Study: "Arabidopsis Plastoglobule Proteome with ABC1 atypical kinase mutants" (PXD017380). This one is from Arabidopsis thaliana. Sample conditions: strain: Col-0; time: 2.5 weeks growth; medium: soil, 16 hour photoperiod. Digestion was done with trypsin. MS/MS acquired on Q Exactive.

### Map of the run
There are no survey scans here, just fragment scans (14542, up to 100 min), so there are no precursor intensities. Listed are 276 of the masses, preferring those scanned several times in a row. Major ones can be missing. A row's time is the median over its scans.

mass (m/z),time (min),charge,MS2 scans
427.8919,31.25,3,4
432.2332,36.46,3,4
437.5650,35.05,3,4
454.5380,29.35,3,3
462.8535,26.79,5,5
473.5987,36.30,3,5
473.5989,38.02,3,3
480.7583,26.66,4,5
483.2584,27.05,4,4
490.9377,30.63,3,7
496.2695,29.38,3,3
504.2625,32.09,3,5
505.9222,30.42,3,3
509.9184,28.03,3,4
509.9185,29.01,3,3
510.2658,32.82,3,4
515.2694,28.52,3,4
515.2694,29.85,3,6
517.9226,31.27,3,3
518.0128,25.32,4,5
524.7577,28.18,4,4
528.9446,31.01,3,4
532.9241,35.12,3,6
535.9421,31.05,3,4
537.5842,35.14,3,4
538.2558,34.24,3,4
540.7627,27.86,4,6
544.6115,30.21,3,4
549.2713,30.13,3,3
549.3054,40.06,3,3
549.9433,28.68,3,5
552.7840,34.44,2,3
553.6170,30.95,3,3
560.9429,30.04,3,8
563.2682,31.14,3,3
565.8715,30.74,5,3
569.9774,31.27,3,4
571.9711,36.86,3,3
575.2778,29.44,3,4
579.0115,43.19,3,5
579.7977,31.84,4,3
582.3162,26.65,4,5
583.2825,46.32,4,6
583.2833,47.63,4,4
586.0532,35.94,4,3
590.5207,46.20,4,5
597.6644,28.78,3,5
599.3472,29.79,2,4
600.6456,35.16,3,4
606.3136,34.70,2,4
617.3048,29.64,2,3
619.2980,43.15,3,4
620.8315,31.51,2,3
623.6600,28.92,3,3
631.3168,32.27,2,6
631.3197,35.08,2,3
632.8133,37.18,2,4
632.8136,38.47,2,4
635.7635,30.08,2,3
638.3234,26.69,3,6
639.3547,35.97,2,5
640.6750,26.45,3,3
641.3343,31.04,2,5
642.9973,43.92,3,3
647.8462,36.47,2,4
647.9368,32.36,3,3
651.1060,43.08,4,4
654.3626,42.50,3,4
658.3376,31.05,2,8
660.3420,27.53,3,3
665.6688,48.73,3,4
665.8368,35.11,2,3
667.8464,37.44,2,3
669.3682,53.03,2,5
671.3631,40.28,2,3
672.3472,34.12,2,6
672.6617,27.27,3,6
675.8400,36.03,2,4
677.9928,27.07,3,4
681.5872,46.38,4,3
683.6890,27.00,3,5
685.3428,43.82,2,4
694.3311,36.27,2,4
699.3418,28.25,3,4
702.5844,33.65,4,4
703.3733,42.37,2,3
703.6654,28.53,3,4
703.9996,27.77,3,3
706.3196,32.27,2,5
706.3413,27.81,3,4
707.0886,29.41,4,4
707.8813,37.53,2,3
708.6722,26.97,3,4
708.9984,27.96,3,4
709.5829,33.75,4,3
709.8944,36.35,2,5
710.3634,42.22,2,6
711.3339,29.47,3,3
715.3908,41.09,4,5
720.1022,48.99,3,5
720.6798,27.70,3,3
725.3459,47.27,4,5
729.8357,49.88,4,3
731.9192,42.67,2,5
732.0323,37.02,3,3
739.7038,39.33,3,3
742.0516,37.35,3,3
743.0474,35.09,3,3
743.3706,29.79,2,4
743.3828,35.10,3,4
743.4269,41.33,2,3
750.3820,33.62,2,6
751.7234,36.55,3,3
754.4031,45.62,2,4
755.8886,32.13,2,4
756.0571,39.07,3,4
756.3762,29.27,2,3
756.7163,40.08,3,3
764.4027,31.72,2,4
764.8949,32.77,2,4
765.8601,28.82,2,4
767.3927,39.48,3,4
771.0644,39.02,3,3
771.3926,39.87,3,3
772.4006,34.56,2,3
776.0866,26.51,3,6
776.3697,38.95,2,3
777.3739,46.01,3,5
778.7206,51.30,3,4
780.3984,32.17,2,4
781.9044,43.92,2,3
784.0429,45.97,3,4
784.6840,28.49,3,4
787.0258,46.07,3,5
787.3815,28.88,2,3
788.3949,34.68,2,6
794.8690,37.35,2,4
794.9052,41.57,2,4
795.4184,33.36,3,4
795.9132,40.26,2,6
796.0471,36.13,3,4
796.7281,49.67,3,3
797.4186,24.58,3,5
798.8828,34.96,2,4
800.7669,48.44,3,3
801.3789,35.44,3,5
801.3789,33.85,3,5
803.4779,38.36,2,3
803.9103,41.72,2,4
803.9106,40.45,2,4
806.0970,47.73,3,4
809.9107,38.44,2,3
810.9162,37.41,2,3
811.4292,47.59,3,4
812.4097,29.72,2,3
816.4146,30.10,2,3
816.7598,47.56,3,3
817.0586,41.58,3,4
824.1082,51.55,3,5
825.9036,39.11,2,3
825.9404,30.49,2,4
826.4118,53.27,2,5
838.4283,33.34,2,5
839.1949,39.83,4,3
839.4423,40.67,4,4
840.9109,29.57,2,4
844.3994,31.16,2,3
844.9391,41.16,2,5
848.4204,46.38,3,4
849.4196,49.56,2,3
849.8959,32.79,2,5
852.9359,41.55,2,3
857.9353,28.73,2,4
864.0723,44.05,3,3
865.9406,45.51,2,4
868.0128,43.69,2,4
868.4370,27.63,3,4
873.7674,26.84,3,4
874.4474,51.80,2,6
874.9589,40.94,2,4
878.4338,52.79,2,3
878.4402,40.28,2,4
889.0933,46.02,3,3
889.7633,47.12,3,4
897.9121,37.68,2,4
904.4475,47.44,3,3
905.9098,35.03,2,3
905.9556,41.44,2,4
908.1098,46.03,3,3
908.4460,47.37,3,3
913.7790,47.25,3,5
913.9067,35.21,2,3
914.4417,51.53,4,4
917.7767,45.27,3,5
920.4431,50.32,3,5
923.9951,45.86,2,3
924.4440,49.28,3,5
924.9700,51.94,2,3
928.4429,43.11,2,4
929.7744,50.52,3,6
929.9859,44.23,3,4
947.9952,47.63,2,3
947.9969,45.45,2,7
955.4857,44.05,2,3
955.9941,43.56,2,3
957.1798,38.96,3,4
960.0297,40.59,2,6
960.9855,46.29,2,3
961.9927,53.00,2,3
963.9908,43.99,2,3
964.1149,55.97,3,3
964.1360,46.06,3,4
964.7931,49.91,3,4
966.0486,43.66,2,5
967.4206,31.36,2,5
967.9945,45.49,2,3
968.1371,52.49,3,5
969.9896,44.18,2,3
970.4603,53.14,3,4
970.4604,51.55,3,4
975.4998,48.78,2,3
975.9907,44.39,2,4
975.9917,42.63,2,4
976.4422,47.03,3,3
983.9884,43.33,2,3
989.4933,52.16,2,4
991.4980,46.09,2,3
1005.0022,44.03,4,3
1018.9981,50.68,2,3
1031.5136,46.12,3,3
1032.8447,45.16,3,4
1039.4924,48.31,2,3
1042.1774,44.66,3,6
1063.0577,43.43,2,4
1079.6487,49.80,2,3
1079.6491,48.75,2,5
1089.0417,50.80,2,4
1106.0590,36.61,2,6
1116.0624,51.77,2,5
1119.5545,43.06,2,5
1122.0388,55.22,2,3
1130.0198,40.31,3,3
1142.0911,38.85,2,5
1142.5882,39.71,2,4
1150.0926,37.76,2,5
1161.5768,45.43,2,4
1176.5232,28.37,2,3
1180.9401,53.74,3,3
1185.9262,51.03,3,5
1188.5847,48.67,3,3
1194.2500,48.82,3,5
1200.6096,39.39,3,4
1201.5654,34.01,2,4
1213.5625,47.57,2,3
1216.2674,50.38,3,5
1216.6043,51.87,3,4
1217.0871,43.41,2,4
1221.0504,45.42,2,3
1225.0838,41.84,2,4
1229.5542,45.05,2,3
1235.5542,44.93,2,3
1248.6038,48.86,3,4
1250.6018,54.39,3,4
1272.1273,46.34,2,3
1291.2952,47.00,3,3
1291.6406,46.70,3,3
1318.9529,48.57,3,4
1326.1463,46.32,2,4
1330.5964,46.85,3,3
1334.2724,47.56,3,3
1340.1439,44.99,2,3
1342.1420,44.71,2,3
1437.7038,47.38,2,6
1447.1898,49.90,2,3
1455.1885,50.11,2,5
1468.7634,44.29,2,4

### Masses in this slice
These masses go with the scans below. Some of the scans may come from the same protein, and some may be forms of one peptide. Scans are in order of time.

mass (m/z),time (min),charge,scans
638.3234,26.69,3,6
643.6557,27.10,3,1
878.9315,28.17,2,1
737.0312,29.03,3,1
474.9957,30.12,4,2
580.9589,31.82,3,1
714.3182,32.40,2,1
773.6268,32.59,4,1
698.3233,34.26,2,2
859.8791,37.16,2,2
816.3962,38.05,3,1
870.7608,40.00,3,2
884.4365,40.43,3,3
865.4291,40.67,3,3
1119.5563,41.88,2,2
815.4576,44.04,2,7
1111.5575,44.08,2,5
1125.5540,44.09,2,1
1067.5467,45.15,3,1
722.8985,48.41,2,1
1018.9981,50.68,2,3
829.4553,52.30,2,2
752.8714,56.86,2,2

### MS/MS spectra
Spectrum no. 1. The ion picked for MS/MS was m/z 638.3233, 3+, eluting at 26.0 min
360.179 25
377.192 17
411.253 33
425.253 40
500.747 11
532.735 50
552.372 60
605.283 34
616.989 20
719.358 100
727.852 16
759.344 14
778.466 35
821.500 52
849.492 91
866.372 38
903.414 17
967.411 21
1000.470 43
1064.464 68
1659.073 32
First choice: RKPGLPEAPTNM[+15.9949]LDDSR, probability 0.90
Source protein: Transmembrane protein (AXX17_At3g50660, A0A178VDT3)
Matched peaks:
425.253 b8²⁺
532.735 y9²⁺
552.372 b5
605.283 y5
616.989 parent-CH4SO³⁺
778.466 b7
821.500 a8
849.492 b8
866.372 y7
903.414 y8-CH4SO
967.411 y8
1000.470 y9-CH4SO
1064.464 y9

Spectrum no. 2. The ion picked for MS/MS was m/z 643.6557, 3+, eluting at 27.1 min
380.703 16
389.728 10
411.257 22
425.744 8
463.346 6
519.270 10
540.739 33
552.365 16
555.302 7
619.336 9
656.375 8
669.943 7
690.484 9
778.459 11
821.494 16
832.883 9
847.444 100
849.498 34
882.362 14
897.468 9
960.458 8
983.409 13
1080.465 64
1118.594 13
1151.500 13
First choice: RKPGLPEAPTNM[+31.9898]LDDSR, probability 0.35
Source protein: Transmembrane protein (AXX17_At3g50660, A0A178VDT3), if the peptide is right
Matched peaks:
389.728 b7²⁺
540.739 y9²⁺
552.365 b5
778.459 b7
849.498 b8
882.362 y7
983.409 y8
1080.465 y9
1151.500 y10

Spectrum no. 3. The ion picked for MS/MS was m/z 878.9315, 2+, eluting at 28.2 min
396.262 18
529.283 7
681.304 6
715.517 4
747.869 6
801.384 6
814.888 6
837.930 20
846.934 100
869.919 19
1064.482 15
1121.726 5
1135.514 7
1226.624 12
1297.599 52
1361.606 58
First choice: KPGLPEAPTNM[+15.9949]LDDSR, probability 0.90
Source protein: Transmembrane protein (AXX17_At3g50660, A0A178VDT3)
Matched peaks:
396.262 b4
681.304 y12²⁺
814.888 y15²⁺
846.934 parent-CH4SO²⁺
869.919 parent-H2O²⁺
1064.482 y9
1135.514 y10
1361.606 y12

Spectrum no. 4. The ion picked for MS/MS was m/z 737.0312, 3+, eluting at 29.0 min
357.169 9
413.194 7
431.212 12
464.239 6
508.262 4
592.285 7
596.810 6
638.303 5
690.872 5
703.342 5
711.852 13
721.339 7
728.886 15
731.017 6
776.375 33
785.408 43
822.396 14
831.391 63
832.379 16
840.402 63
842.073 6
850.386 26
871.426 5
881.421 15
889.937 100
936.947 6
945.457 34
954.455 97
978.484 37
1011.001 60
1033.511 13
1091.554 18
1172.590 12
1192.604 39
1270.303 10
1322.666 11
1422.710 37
First choice: STLEVQETETLKEEQSTEK, probability 0.99
Source protein: NAD(P)H-quinone oxidoreductase subunit M, chloroplastic (ndhM, Q2V2S7)
Matched peaks:
431.212 b4
464.239 y4
592.285 y5
596.810 y10²⁺
703.342 y12-NH3²⁺
711.852 y12²⁺
721.339 y6
731.017 parent-H2O³⁺
776.375 y13²⁺
831.391 y14-H2O²⁺
832.379 y7-H2O
840.402 y14²⁺
850.386 y7
881.421 y15-NH3²⁺
889.937 y15²⁺
945.457 y16-H2O²⁺
954.455 y16²⁺
978.484 y8
1011.001 y17²⁺
1091.554 y9
1192.604 y10
1422.710 y12

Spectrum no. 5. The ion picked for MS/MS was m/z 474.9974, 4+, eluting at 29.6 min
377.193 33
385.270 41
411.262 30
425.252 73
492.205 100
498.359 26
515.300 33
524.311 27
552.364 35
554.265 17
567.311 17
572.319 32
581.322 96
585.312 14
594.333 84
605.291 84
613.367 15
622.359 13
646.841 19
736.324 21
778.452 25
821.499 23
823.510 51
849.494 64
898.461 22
Relative to scan 1, the neutral mass is about 15.99 Da lighter. The peaks in common include scan 1's b5, b7, b8, b8²⁺ and y5.
First choice: RKPGLPEAPTNMLDDSR, probability 0.90
Source protein: Transmembrane protein (AXX17_At3g50660, A0A178VDT3)
Matched peaks:
425.252 b8²⁺
492.205 y4
515.300 b10-H2O²⁺
524.311 b10²⁺
552.364 b5
572.319 b11-H2O²⁺
581.322 b11²⁺
605.291 y5
646.841 b12²⁺
736.324 y6
778.452 b7
821.499 a8
849.494 b8

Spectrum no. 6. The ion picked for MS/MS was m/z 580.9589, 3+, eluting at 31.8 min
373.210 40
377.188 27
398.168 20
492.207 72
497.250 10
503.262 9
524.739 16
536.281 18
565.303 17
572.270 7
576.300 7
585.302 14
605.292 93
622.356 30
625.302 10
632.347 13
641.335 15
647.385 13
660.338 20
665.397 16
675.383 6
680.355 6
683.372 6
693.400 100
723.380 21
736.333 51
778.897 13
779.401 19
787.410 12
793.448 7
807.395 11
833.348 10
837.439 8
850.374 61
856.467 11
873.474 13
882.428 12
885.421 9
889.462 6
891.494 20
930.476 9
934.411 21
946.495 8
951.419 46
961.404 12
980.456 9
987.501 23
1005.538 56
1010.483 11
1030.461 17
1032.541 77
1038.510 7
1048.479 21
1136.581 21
Relative to scan 5, this peptide measures about 156.11 Da lighter. Shared peaks include that scan's y4, y5 and y6. Shifted by that mass: scan 5's b7 to 622.356 (b6 here), b8 to 693.400 (b7 here).
First choice: KPGLPEAPTNMLDDSR, probability 0.90
Source protein: Transmembrane protein (AXX17_At3g50660, A0A178VDT3)
Matched peaks:
492.207 y4
524.739 y9²⁺
565.303 internal PGLPEA
605.292 y5
622.356 b6
665.397 a7
675.383 b7-H2O
693.400 b7
736.333 y6
833.348 y7-NH3
850.374 y7
873.474 b9-H2O
891.494 b9
951.419 y8
1005.538 b10
1030.461 y9-H2O
1048.479 y9
1136.581 b11

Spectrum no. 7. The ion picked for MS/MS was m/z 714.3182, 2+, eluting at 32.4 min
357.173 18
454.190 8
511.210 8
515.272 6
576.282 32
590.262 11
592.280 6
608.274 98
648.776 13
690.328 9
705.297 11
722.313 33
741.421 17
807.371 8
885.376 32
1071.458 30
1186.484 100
First choice: LQDWYNPGSM[+31.9898]GK, probability 0.85
Source protein: Photosystem I chlorophyll a/b-binding protein 3-1, chloroplastic (LHCA3, Q9SY97)
Matched peaks:
357.173 b3
454.190 y4
511.210 y5
590.262 y6-H2O
608.274 y6
648.776 y11-H2O²⁺
705.297 y7-NH3
722.313 y7
885.376 y8
1071.458 y9
1186.484 y10

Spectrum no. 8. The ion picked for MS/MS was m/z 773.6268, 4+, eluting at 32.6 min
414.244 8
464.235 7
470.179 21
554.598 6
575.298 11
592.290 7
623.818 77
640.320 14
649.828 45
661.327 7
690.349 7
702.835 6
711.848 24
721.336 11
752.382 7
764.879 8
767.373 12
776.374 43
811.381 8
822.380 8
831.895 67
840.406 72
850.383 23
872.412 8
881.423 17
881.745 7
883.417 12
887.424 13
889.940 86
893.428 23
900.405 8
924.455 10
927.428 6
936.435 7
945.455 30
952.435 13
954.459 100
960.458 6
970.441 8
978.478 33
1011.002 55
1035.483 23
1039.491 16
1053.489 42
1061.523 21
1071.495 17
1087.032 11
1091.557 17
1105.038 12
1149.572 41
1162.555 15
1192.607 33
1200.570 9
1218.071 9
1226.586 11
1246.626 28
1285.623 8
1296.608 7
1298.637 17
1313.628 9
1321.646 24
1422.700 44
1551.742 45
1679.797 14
Compared with scan 4, the neutral mass is about 882.41 Da heavier. The peaks in common include that scan's y10, y12, y12²⁺, y13²⁺, y14²⁺, y15²⁺, y16²⁺ and y17²⁺. Shifted by that mass: that scan's b4 to 1313.628 (b12 here).
First choice: VVTNPEQDSTLEVQETETLKEEQSTEK, probability 0.99
Source protein: NAD(P)H-quinone oxidoreductase subunit M, chloroplastic (ndhM, Q2V2S7)
Matched peaks:
464.235 y4
592.290 y5
661.327 y11²⁺
711.848 y12²⁺
721.336 y6
767.373 y13-H2O²⁺
776.374 y13²⁺
831.895 y14-NH3²⁺
840.406 y14²⁺
850.383 y7
881.423 y15-NH3²⁺
883.417 b8
889.940 y15²⁺
893.428 y23³⁺
945.455 y16-H2O²⁺
952.435 b9-H2O
954.459 y16²⁺
960.458 y8-H2O
970.441 b9
978.478 y8
1011.002 y17²⁺
1053.489 b10-H2O
1061.523 y18²⁺
1071.495 b10
1091.557 y9
1105.038 y19²⁺
1162.555 y20²⁺
1192.607 y10
1218.071 y21-NH3²⁺
1226.586 y21²⁺
1285.623 a12
1296.608 b12-NH3
1313.628 b12
1321.646 y11
1422.700 y12
1551.742 y13
1679.797 y14

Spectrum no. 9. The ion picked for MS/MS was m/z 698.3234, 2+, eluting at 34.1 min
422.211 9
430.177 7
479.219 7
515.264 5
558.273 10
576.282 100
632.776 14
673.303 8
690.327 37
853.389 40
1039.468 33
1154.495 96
Compared with scan 7, this peptide measures about 31.99 Da lighter. Shifted by that mass: scan 7's y4 to 422.211, y6 to 576.282, y7 to 690.327, y8 to 853.389, y9 to 1039.468.
First choice: LQDWYNPGSMGK, probability 0.99
Source protein: Photosystem I chlorophyll a/b-binding protein 3-1, chloroplastic (LHCA3, Q9SY97)
Matched peaks:
422.211 y4
430.177 internal PGSMG
558.273 y6-H2O
576.282 y6
632.776 y11-H2O²⁺
673.303 y7-NH3
690.327 y7
853.389 y8
1039.468 y9
1154.495 y10

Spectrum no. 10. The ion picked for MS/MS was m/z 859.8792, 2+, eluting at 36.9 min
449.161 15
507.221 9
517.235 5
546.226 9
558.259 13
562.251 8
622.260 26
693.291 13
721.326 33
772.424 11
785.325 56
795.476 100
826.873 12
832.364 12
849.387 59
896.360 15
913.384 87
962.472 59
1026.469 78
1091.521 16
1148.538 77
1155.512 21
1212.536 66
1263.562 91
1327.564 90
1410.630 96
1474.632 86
First choice: MLFDGEIQYNM[+15.9949]DAR, probability 0.99
Source protein: NAD(P)H-quinone oxidoreductase subunit M, chloroplastic (ndhM, Q2V2S7)
Matched peaks:
507.221 b4
622.260 y5
693.291 b6
721.326 y6-CH4SO
785.325 y6
849.387 y7-CH4SO
896.360 y7-NH3
913.384 y7
962.472 y8-CH4SO
1026.469 y8
1148.538 y10-CH4SO
1155.512 y9
1212.536 y10
1263.562 y11-CH4SO
1327.564 y11
1410.630 y12-CH4SO
1474.632 y12

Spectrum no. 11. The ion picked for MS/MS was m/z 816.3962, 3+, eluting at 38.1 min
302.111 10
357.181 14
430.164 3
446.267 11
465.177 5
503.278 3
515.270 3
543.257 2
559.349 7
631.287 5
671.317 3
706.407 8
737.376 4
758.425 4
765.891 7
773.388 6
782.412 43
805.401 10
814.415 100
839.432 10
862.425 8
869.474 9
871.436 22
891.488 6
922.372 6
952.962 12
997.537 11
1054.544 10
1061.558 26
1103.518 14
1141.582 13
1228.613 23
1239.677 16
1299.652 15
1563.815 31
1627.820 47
First choice: LQDWYNPGSM[+15.9949]GK[+57.0215]QYFLGLEK, probability 0.70
Source protein: Photosystem I chlorophyll a/b-binding protein 3-1, chloroplastic (LHCA3, Q9SY97), if the peptide is right
Matched peaks:
357.181 b3
446.267 y4
465.177 internal DWY
543.257 b4
559.349 y5
631.287 internal PGSM[+15.9949]GK[+57.0215]
706.407 y6
737.376 y12²⁺
765.891 y13²⁺
782.412 y14-CH4SO²⁺
805.401 y14-H2O²⁺
814.415 y14²⁺
839.432 y15-CH4SO²⁺
862.425 y15-H2O²⁺
869.474 y7
871.436 y15²⁺
952.962 y16²⁺
997.537 y8
1103.518 y18²⁺
1239.677 y10
1563.815 y14-CH4SO
1627.820 y14

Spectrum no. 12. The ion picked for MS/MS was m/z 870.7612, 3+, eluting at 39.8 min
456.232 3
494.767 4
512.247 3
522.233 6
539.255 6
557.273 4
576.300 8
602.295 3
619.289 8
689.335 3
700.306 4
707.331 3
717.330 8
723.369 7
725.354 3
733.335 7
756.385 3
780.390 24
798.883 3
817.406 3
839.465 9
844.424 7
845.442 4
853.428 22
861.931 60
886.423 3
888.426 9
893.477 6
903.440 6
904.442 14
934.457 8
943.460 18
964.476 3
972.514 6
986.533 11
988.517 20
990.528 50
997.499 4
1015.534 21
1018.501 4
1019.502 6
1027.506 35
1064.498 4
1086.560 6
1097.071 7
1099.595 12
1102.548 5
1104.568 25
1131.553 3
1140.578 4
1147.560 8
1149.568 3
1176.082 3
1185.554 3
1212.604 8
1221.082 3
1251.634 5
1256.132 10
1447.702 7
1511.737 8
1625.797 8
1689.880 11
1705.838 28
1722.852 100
First choice: GLAGSGNPAYPGGP[+15.9949]FFNPLGFGKDEK, probability 0.35
Source protein: Photosystem I chlorophyll a/b-binding protein 3-1, chloroplastic (LHCA3, Q9SY97), if the peptide is right
Matched peaks:
522.233 internal P[+15.9949]FFN
539.255 b7-H2O
557.273 b7
576.300 y5
619.289 internal P[+15.9949]FFNP
723.369 y6
725.354 b9
756.385 y13²⁺
780.390 y7
861.931 y16²⁺
888.426 b10
893.477 y8
934.457 y17-H2O²⁺
943.460 y17²⁺
972.514 y9-H2O
990.528 y9
1018.501 y19-H2O²⁺
1027.506 y19²⁺
1086.560 y10-H2O
1104.568 y10
1147.560 y22-H2O²⁺
1251.634 y11
1625.797 y15
1705.838 y16-NH3
1722.852 y16

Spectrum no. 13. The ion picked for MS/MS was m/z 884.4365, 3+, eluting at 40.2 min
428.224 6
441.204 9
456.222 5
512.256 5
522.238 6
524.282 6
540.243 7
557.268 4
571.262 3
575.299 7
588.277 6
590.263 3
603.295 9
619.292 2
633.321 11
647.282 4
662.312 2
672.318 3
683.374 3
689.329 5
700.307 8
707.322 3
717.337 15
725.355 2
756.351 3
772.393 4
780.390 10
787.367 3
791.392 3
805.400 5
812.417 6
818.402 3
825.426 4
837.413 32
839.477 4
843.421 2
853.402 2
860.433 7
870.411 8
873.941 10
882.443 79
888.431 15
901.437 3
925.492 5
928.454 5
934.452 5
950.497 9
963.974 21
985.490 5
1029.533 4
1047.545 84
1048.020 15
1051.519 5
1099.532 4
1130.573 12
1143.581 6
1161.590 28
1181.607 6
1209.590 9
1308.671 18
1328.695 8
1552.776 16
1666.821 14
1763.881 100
First choice: GLAGSGNPAYPGGPFFNPLGFGK[+57.0215]DEK, probability 0.55; GLAGSGNPAYPGGPFFNPLGFGKDE[+57.0215]K, probability 0.10; GLAGSGNPAYPGGPFFNPLGFGKDEK[+57.0215], probability 0.05
The doubt is over which residue is modified.
Source protein: Photosystem I chlorophyll a/b-binding protein 3-1, chloroplastic (LHCA3, Q9SY97), if the peptide is right
Matched peaks (best match):
456.222 internal PGGPF
524.282 y9²⁺
540.243 b7-NH3
557.268 b7
603.295 internal PFFNP
633.321 y5
725.355 b9
780.390 y6
805.400 y14²⁺
837.413 y7
860.433 a10
870.411 b10-H2O
873.941 y16-NH3²⁺
882.443 y16²⁺
888.431 b10
950.497 y8
963.974 y17²⁺
1029.533 y9-H2O
1047.545 y9
1048.020 y19²⁺
1099.532 b13
1143.581 y10-H2O
1161.590 y10
1308.671 y11
1552.776 y13
1666.821 y15
1763.881 y16

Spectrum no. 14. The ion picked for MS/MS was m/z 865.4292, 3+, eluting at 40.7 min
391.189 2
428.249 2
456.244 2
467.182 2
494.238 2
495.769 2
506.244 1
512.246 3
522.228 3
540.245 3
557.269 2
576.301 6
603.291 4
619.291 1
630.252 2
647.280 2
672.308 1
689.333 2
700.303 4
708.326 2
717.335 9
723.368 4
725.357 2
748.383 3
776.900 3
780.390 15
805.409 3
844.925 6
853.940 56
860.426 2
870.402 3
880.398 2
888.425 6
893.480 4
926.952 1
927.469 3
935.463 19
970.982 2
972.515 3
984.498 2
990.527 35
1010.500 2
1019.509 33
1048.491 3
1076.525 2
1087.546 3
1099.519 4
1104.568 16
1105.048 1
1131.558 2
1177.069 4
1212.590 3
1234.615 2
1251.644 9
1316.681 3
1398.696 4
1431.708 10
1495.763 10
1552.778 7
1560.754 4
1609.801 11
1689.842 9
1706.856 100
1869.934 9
First choice: GLAGSGNPAYPGGPFFNPLGFGKDEK, probability 0.99
Source protein: Photosystem I chlorophyll a/b-binding protein 3-1, chloroplastic (LHCA3, Q9SY97)
Matched peaks:
391.189 y3
495.769 y9²⁺
506.244 internal PFFN
540.245 b7-NH3
557.269 b7
576.301 y5
603.291 internal PFFNP
708.326 b9-NH3
723.368 y6
725.357 b9
748.383 y13²⁺
776.900 y14²⁺
780.390 y7
805.409 y15²⁺
844.925 y16-H2O²⁺
853.940 y16²⁺
860.426 a10
870.402 b10-H2O
888.425 b10
893.480 y8
926.952 y17-NH3²⁺
935.463 y17²⁺
970.982 y18²⁺
972.515 y9-H2O
990.527 y9
1010.500 y19-H2O²⁺
1019.509 y19²⁺
1076.525 y20²⁺
1087.546 y10-NH3
1099.519 b13
1104.568 y10
1105.048 y21²⁺
1177.069 y23²⁺
1212.590 y24²⁺
1234.615 y11-NH3
1251.644 y11
1398.696 y12
1495.763 y13
1552.778 y14
1609.801 y15
1689.842 y16-NH3
1706.856 y16
1869.934 y17

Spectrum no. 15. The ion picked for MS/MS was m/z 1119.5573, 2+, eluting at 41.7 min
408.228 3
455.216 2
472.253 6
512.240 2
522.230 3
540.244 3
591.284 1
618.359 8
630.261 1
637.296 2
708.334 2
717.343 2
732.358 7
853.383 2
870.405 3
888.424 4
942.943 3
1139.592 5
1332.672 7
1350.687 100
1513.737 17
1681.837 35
First choice: GLAGSGNPAYPGGP[+15.9949]FFNPLGFGK, probability 0.25; GLAGSGNPAYP[+15.9949]GGPFFNPLGFGK, probability 0.10
The doubt is over which residue is modified.
Source protein: Photosystem I chlorophyll a/b-binding protein 3-1, chloroplastic (LHCA3, Q9SY97), if the peptide is right
Matched peaks (best match):
408.228 y4
472.253 internal FNPL
540.244 b7-NH3
618.359 y6
637.296 b8-NH3
708.334 b9-NH3
870.405 b10-H2O
888.424 b10
1139.592 y10
1350.687 y13
1513.737 y14
1681.837 y16

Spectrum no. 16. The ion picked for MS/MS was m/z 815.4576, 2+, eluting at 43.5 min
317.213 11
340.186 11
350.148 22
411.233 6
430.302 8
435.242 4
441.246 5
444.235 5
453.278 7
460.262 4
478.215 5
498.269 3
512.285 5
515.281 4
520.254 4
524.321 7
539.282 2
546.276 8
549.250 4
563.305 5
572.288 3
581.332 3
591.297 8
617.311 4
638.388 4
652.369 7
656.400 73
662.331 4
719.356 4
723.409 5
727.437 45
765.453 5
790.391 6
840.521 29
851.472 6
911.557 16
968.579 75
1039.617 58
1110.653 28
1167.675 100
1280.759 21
First choice: FAMLGAAGAIAPEILGK, probability 0.99
Source protein: Photosystem I chlorophyll a/b-binding protein 3-1, chloroplastic (LHCA3, Q9SY97)
Matched peaks:
340.186 internal PEI
430.302 y4
563.305 a6
591.297 b6
638.388 y6-H2O
656.400 y6
662.331 b7
719.356 b8
727.437 y7
790.391 b9
840.521 y8
911.557 y9
968.579 y10
1039.617 y11
1110.653 y12
1167.675 y13
1280.759 y14

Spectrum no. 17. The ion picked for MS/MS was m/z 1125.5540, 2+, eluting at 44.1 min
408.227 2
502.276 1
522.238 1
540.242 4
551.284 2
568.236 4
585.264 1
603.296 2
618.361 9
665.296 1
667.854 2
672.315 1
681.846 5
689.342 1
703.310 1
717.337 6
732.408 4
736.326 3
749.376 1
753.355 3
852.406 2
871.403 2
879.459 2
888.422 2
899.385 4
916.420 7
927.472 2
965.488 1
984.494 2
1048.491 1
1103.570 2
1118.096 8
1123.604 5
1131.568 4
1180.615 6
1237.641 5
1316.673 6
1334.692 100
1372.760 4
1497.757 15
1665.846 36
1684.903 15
First choice: GLAGS[+27.9949]GNPAYPGGPFFNPLGFGK, probability 0.30
Source protein: Photosystem I chlorophyll a/b-binding protein 3-1, chloroplastic (LHCA3, Q9SY97), if the peptide is right
Matched peaks:
408.227 y4
568.236 b7-NH3
585.264 b7
603.296 internal PFFNP
618.361 y6
665.296 b8-NH3
667.854 y13²⁺
732.408 y7
736.326 b9-NH3
749.376 y14²⁺
753.355 b9
888.422 a10
899.385 b10-NH3
916.420 b10
1123.604 y10
1180.615 y11
1237.641 y12
1334.692 y13
1497.757 y14
1665.846 y16

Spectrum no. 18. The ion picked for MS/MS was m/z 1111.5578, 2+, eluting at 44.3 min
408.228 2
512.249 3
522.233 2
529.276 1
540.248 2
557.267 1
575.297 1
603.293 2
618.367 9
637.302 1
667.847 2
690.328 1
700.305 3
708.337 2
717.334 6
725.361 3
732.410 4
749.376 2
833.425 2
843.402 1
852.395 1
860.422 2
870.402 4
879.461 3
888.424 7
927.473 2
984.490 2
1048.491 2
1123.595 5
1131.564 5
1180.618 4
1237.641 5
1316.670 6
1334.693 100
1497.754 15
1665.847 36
Against scan 14, this peptide measures about 372.16 Da lighter. Shared peaks include that scan's b7, b9 and b10. Moved by the same mass: scan 14's y7 to 408.228 (y4 here), y9 to 618.367 (y6 here), y10 to 732.410 (y7 here), y11 to 879.461 (y8 here), y13 to 1123.595 (y10 here).
First choice: GLAGSGNPAYPGGPFFNPLGFGK, probability 0.90
Source protein: Photosystem I chlorophyll a/b-binding protein 3-1, chloroplastic (LHCA3, Q9SY97)
Matched peaks:
408.228 y4
529.276 a7
540.248 b7-NH3
557.267 b7
603.293 internal PFFNP
618.367 y6
637.302 b8-NH3
667.847 y13²⁺
708.337 b9-NH3
725.361 b9
732.410 y7
749.376 y14²⁺
833.425 y16²⁺
860.422 a10
870.402 b10-H2O
879.461 y8
888.424 b10
1123.595 y10
1180.618 y11
1237.641 y12
1334.693 y13
1497.754 y14
1665.847 y16

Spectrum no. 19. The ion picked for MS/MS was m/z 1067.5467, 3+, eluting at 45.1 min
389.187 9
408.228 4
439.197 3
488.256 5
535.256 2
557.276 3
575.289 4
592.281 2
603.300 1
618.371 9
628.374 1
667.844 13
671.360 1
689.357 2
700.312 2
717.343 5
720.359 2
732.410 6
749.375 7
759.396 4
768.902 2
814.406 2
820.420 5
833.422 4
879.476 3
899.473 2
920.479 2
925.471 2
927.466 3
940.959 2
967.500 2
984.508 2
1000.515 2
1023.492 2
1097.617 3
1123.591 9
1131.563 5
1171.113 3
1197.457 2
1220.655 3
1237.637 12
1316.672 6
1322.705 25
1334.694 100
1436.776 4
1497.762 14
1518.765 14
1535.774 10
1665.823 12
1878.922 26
Relative to scan 18, this peptide measures about 978.52 Da heavier. Shared peaks include that scan's y10, y12, y13, y13²⁺, y14, y14²⁺, y16 and y16²⁺. Moved by the same mass: scan 18's b7 to 1535.774 (b15 here).
First choice: QYFLGLEKGLAGSGNPAYPGGPFFNPLGFGK, probability 0.90
Source protein: Photosystem I chlorophyll a/b-binding protein 3-1, chloroplastic (LHCA3, Q9SY97)
Matched peaks:
408.228 y4
439.197 b3
535.256 b4-NH3
592.281 b5-NH3
618.371 y6
667.844 y13²⁺
732.410 y7
749.375 y14²⁺
759.396 b15-H2O²⁺
833.422 y16²⁺
879.476 y8
925.471 b18-NH3²⁺
1123.591 y10
1220.655 b11
1237.637 y12
1316.672 y27-NH3²⁺
1334.694 y13
1497.762 y14
1518.765 b15-NH3
1535.774 b15
1665.823 y16

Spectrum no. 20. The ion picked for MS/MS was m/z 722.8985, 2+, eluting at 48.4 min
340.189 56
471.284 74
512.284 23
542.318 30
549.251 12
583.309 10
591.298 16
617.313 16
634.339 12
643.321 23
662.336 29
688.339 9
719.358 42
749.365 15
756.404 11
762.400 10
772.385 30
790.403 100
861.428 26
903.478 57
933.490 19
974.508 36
Relative to scan 16, this peptide measures about 185.12 Da lighter. Shared peaks include scan 16's b6, b7, b8 and b9. Shifted by that mass: scan 16's y6 to 471.284 (y4 here), y7 to 542.318 (y5 here).
First choice: FAMLGAAGAIAPEIL, probability 0.90
Source protein: Photosystem I chlorophyll a/b-binding protein 3-1, chloroplastic (LHCA3, Q9SY97)
Matched peaks:
340.189 internal PEI
471.284 y4
542.318 y5
591.298 b6
634.339 a7
662.336 b7
719.358 b8
762.400 a9
772.385 b9-H2O
790.403 b9
903.478 b10
974.508 b11

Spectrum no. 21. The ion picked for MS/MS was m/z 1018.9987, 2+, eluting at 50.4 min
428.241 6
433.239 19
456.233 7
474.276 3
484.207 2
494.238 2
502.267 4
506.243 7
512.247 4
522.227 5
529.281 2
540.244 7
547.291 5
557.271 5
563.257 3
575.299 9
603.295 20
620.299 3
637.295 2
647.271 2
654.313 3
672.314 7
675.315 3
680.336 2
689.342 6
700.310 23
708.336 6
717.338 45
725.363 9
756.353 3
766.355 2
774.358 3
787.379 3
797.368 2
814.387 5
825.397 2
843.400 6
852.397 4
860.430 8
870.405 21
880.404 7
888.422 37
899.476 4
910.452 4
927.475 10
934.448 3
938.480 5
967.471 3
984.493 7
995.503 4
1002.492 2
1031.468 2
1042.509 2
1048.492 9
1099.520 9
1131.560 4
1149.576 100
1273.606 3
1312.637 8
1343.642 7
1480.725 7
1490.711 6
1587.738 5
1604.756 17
Relative to scan 18, this peptide measures about 185.12 Da lighter. Shared peaks include scan 18's b7, b9 and b10. Moved by the same mass: scan 18's y7 to 547.291 (y5 here), y10 to 938.480 (y8 here), y11 to 995.503 (y9 here), y13 to 1149.576 (y11 here), y14 to 1312.637 (y12 here).
First choice: GLAGSGNPAYPGGPFFNPLGF, probability 0.90
Source protein: Photosystem I chlorophyll a/b-binding protein 3-1, chloroplastic (LHCA3, Q9SY97)
Matched peaks:
506.243 internal PFFN
540.244 b7-NH3
547.291 y5
557.271 b7
603.295 internal PFFNP
637.295 b8-NH3
708.336 b9-NH3
725.363 b9
860.430 a10
870.405 b10-H2O
888.422 b10
938.480 y8
967.471 b11-H2O
995.503 y9
1042.509 b12
1099.520 b13
1149.576 y11
1312.637 y12
1343.642 b15
1480.725 y14
1490.711 b16
1587.738 b17-NH3
1604.756 b17

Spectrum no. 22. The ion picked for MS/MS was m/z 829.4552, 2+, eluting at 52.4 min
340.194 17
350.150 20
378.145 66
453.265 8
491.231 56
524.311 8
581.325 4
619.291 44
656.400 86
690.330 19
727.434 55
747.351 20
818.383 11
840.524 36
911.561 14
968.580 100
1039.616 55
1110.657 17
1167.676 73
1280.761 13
Compared with scan 16, the neutral mass is about 28.00 Da heavier. The peaks in common include scan 16's y7, y8, y9, y10, y11, y12, y13 and y14. Moved by the same mass: that scan's b6 to 619.291, b7 to 690.330, b8 to 747.351, b9 to 818.383.
First choice: [+27.9949]-FAMLGAAGAIAPEILGK, probability 0.90
Source protein: Photosystem I chlorophyll a/b-binding protein 3-1, chloroplastic (LHCA3, Q9SY97)
Matched peaks:
350.150 a3
378.145 b3
491.231 b4
619.291 b6
656.400 y6
690.330 b7
727.434 y7
747.351 b8
818.383 b9
840.524 y8
911.561 y9
968.580 y10
1039.616 y11
1110.657 y12
1167.676 y13
1280.761 y14

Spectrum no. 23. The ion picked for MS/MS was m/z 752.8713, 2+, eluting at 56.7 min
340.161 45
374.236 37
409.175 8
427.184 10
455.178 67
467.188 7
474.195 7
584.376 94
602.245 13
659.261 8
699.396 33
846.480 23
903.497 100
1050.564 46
First choice: HMEGFGVHTYTLI, probability 0.30
Source protein: Catalase-3 (CAT3, Q42547), if the peptide is right
Matched peaks:
455.178 b4
602.245 b5
659.261 b6
846.480 y7
903.497 y8
1050.564 y9

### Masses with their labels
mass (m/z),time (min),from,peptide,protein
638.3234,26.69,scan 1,RKPGLPEAPTNM[+15.9949]LDDSR,Transmembrane protein (A0A178VDT3)
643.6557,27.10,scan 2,RKPGLPEAPTNM[+31.9898]LDDSR (only a guess),"Transmembrane protein (A0A178VDT3), if the peptide is right"
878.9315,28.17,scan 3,KPGLPEAPTNM[+15.9949]LDDSR,Transmembrane protein (A0A178VDT3)
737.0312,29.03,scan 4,STLEVQETETLKEEQSTEK,ndhM
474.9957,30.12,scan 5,RKPGLPEAPTNMLDDSR,Transmembrane protein (A0A178VDT3)
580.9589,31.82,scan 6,KPGLPEAPTNMLDDSR,Transmembrane protein (A0A178VDT3)
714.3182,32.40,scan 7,LQDWYNPGSM[+31.9898]GK,LHCA3
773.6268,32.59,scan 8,VVTNPEQDSTLEVQETETLKEEQSTEK,ndhM
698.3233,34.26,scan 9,LQDWYNPGSMGK,LHCA3
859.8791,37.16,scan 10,MLFDGEIQYNM[+15.9949]DAR,ndhM
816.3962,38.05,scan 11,LQDWYNPGSM[+15.9949]GK[+57.0215]QYFLGLEK (uncertain),"LHCA3, if the peptide is right"
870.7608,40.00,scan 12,GLAGSGNPAYPGGP[+15.9949]FFNPLGFGKDEK (only a guess),"LHCA3, if the peptide is right"
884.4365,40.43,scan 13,GLAGSGNPAYPGGPFFNPLGFGK[+57.0215]DEK (uncertain),"LHCA3, if the peptide is right"
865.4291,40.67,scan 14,GLAGSGNPAYPGGPFFNPLGFGKDEK,LHCA3
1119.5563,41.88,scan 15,GLAGSGNPAYPGGP[+15.9949]FFNPLGFGK (only a guess),"LHCA3, if the peptide is right"
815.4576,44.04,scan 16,FAMLGAAGAIAPEILGK,LHCA3
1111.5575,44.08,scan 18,GLAGSGNPAYPGGPFFNPLGFGK,LHCA3
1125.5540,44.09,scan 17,GLAGS[+27.9949]GNPAYPGGPFFNPLGFGK (only a guess),"LHCA3, if the peptide is right"
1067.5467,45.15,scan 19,QYFLGLEKGLAGSGNPAYPGGPFFNPLGFGK,LHCA3
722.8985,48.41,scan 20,FAMLGAAGAIAPEIL,LHCA3
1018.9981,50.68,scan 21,GLAGSGNPAYPGGPFFNPLGF,LHCA3
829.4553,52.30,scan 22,[+27.9949]-FAMLGAAGAIAPEILGK,LHCA3
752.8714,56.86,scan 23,HMEGFGVHTYTLI (only a guess),"CAT3, if the peptide is right"

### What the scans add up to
- Scans 1, 3, 5 and 6: 2 peptides of Transmembrane protein (AXX17_At3g50660, A0A178VDT3). These scans cover residues 136-152 of its 201 residues. Scan 2 may belong here too.
- Scans 4, 8 and 10: 3 peptides of NAD(P)H-quinone oxidoreductase subunit M, chloroplastic (ndhM, Q2V2S7). These scans cover residues 34-60 and 174-187 of its 217 residues.
- Scans 7, 9, 14, 16, 18, 19, 20, 21 and 22: 7 peptides of Photosystem I chlorophyll a/b-binding protein 3-1, chloroplastic (LHCA3, Q9SY97). These scans cover residues 106-122 and 171-216 of its 273 residues. Scans 11, 12, 13, 15 and 17 may belong here too.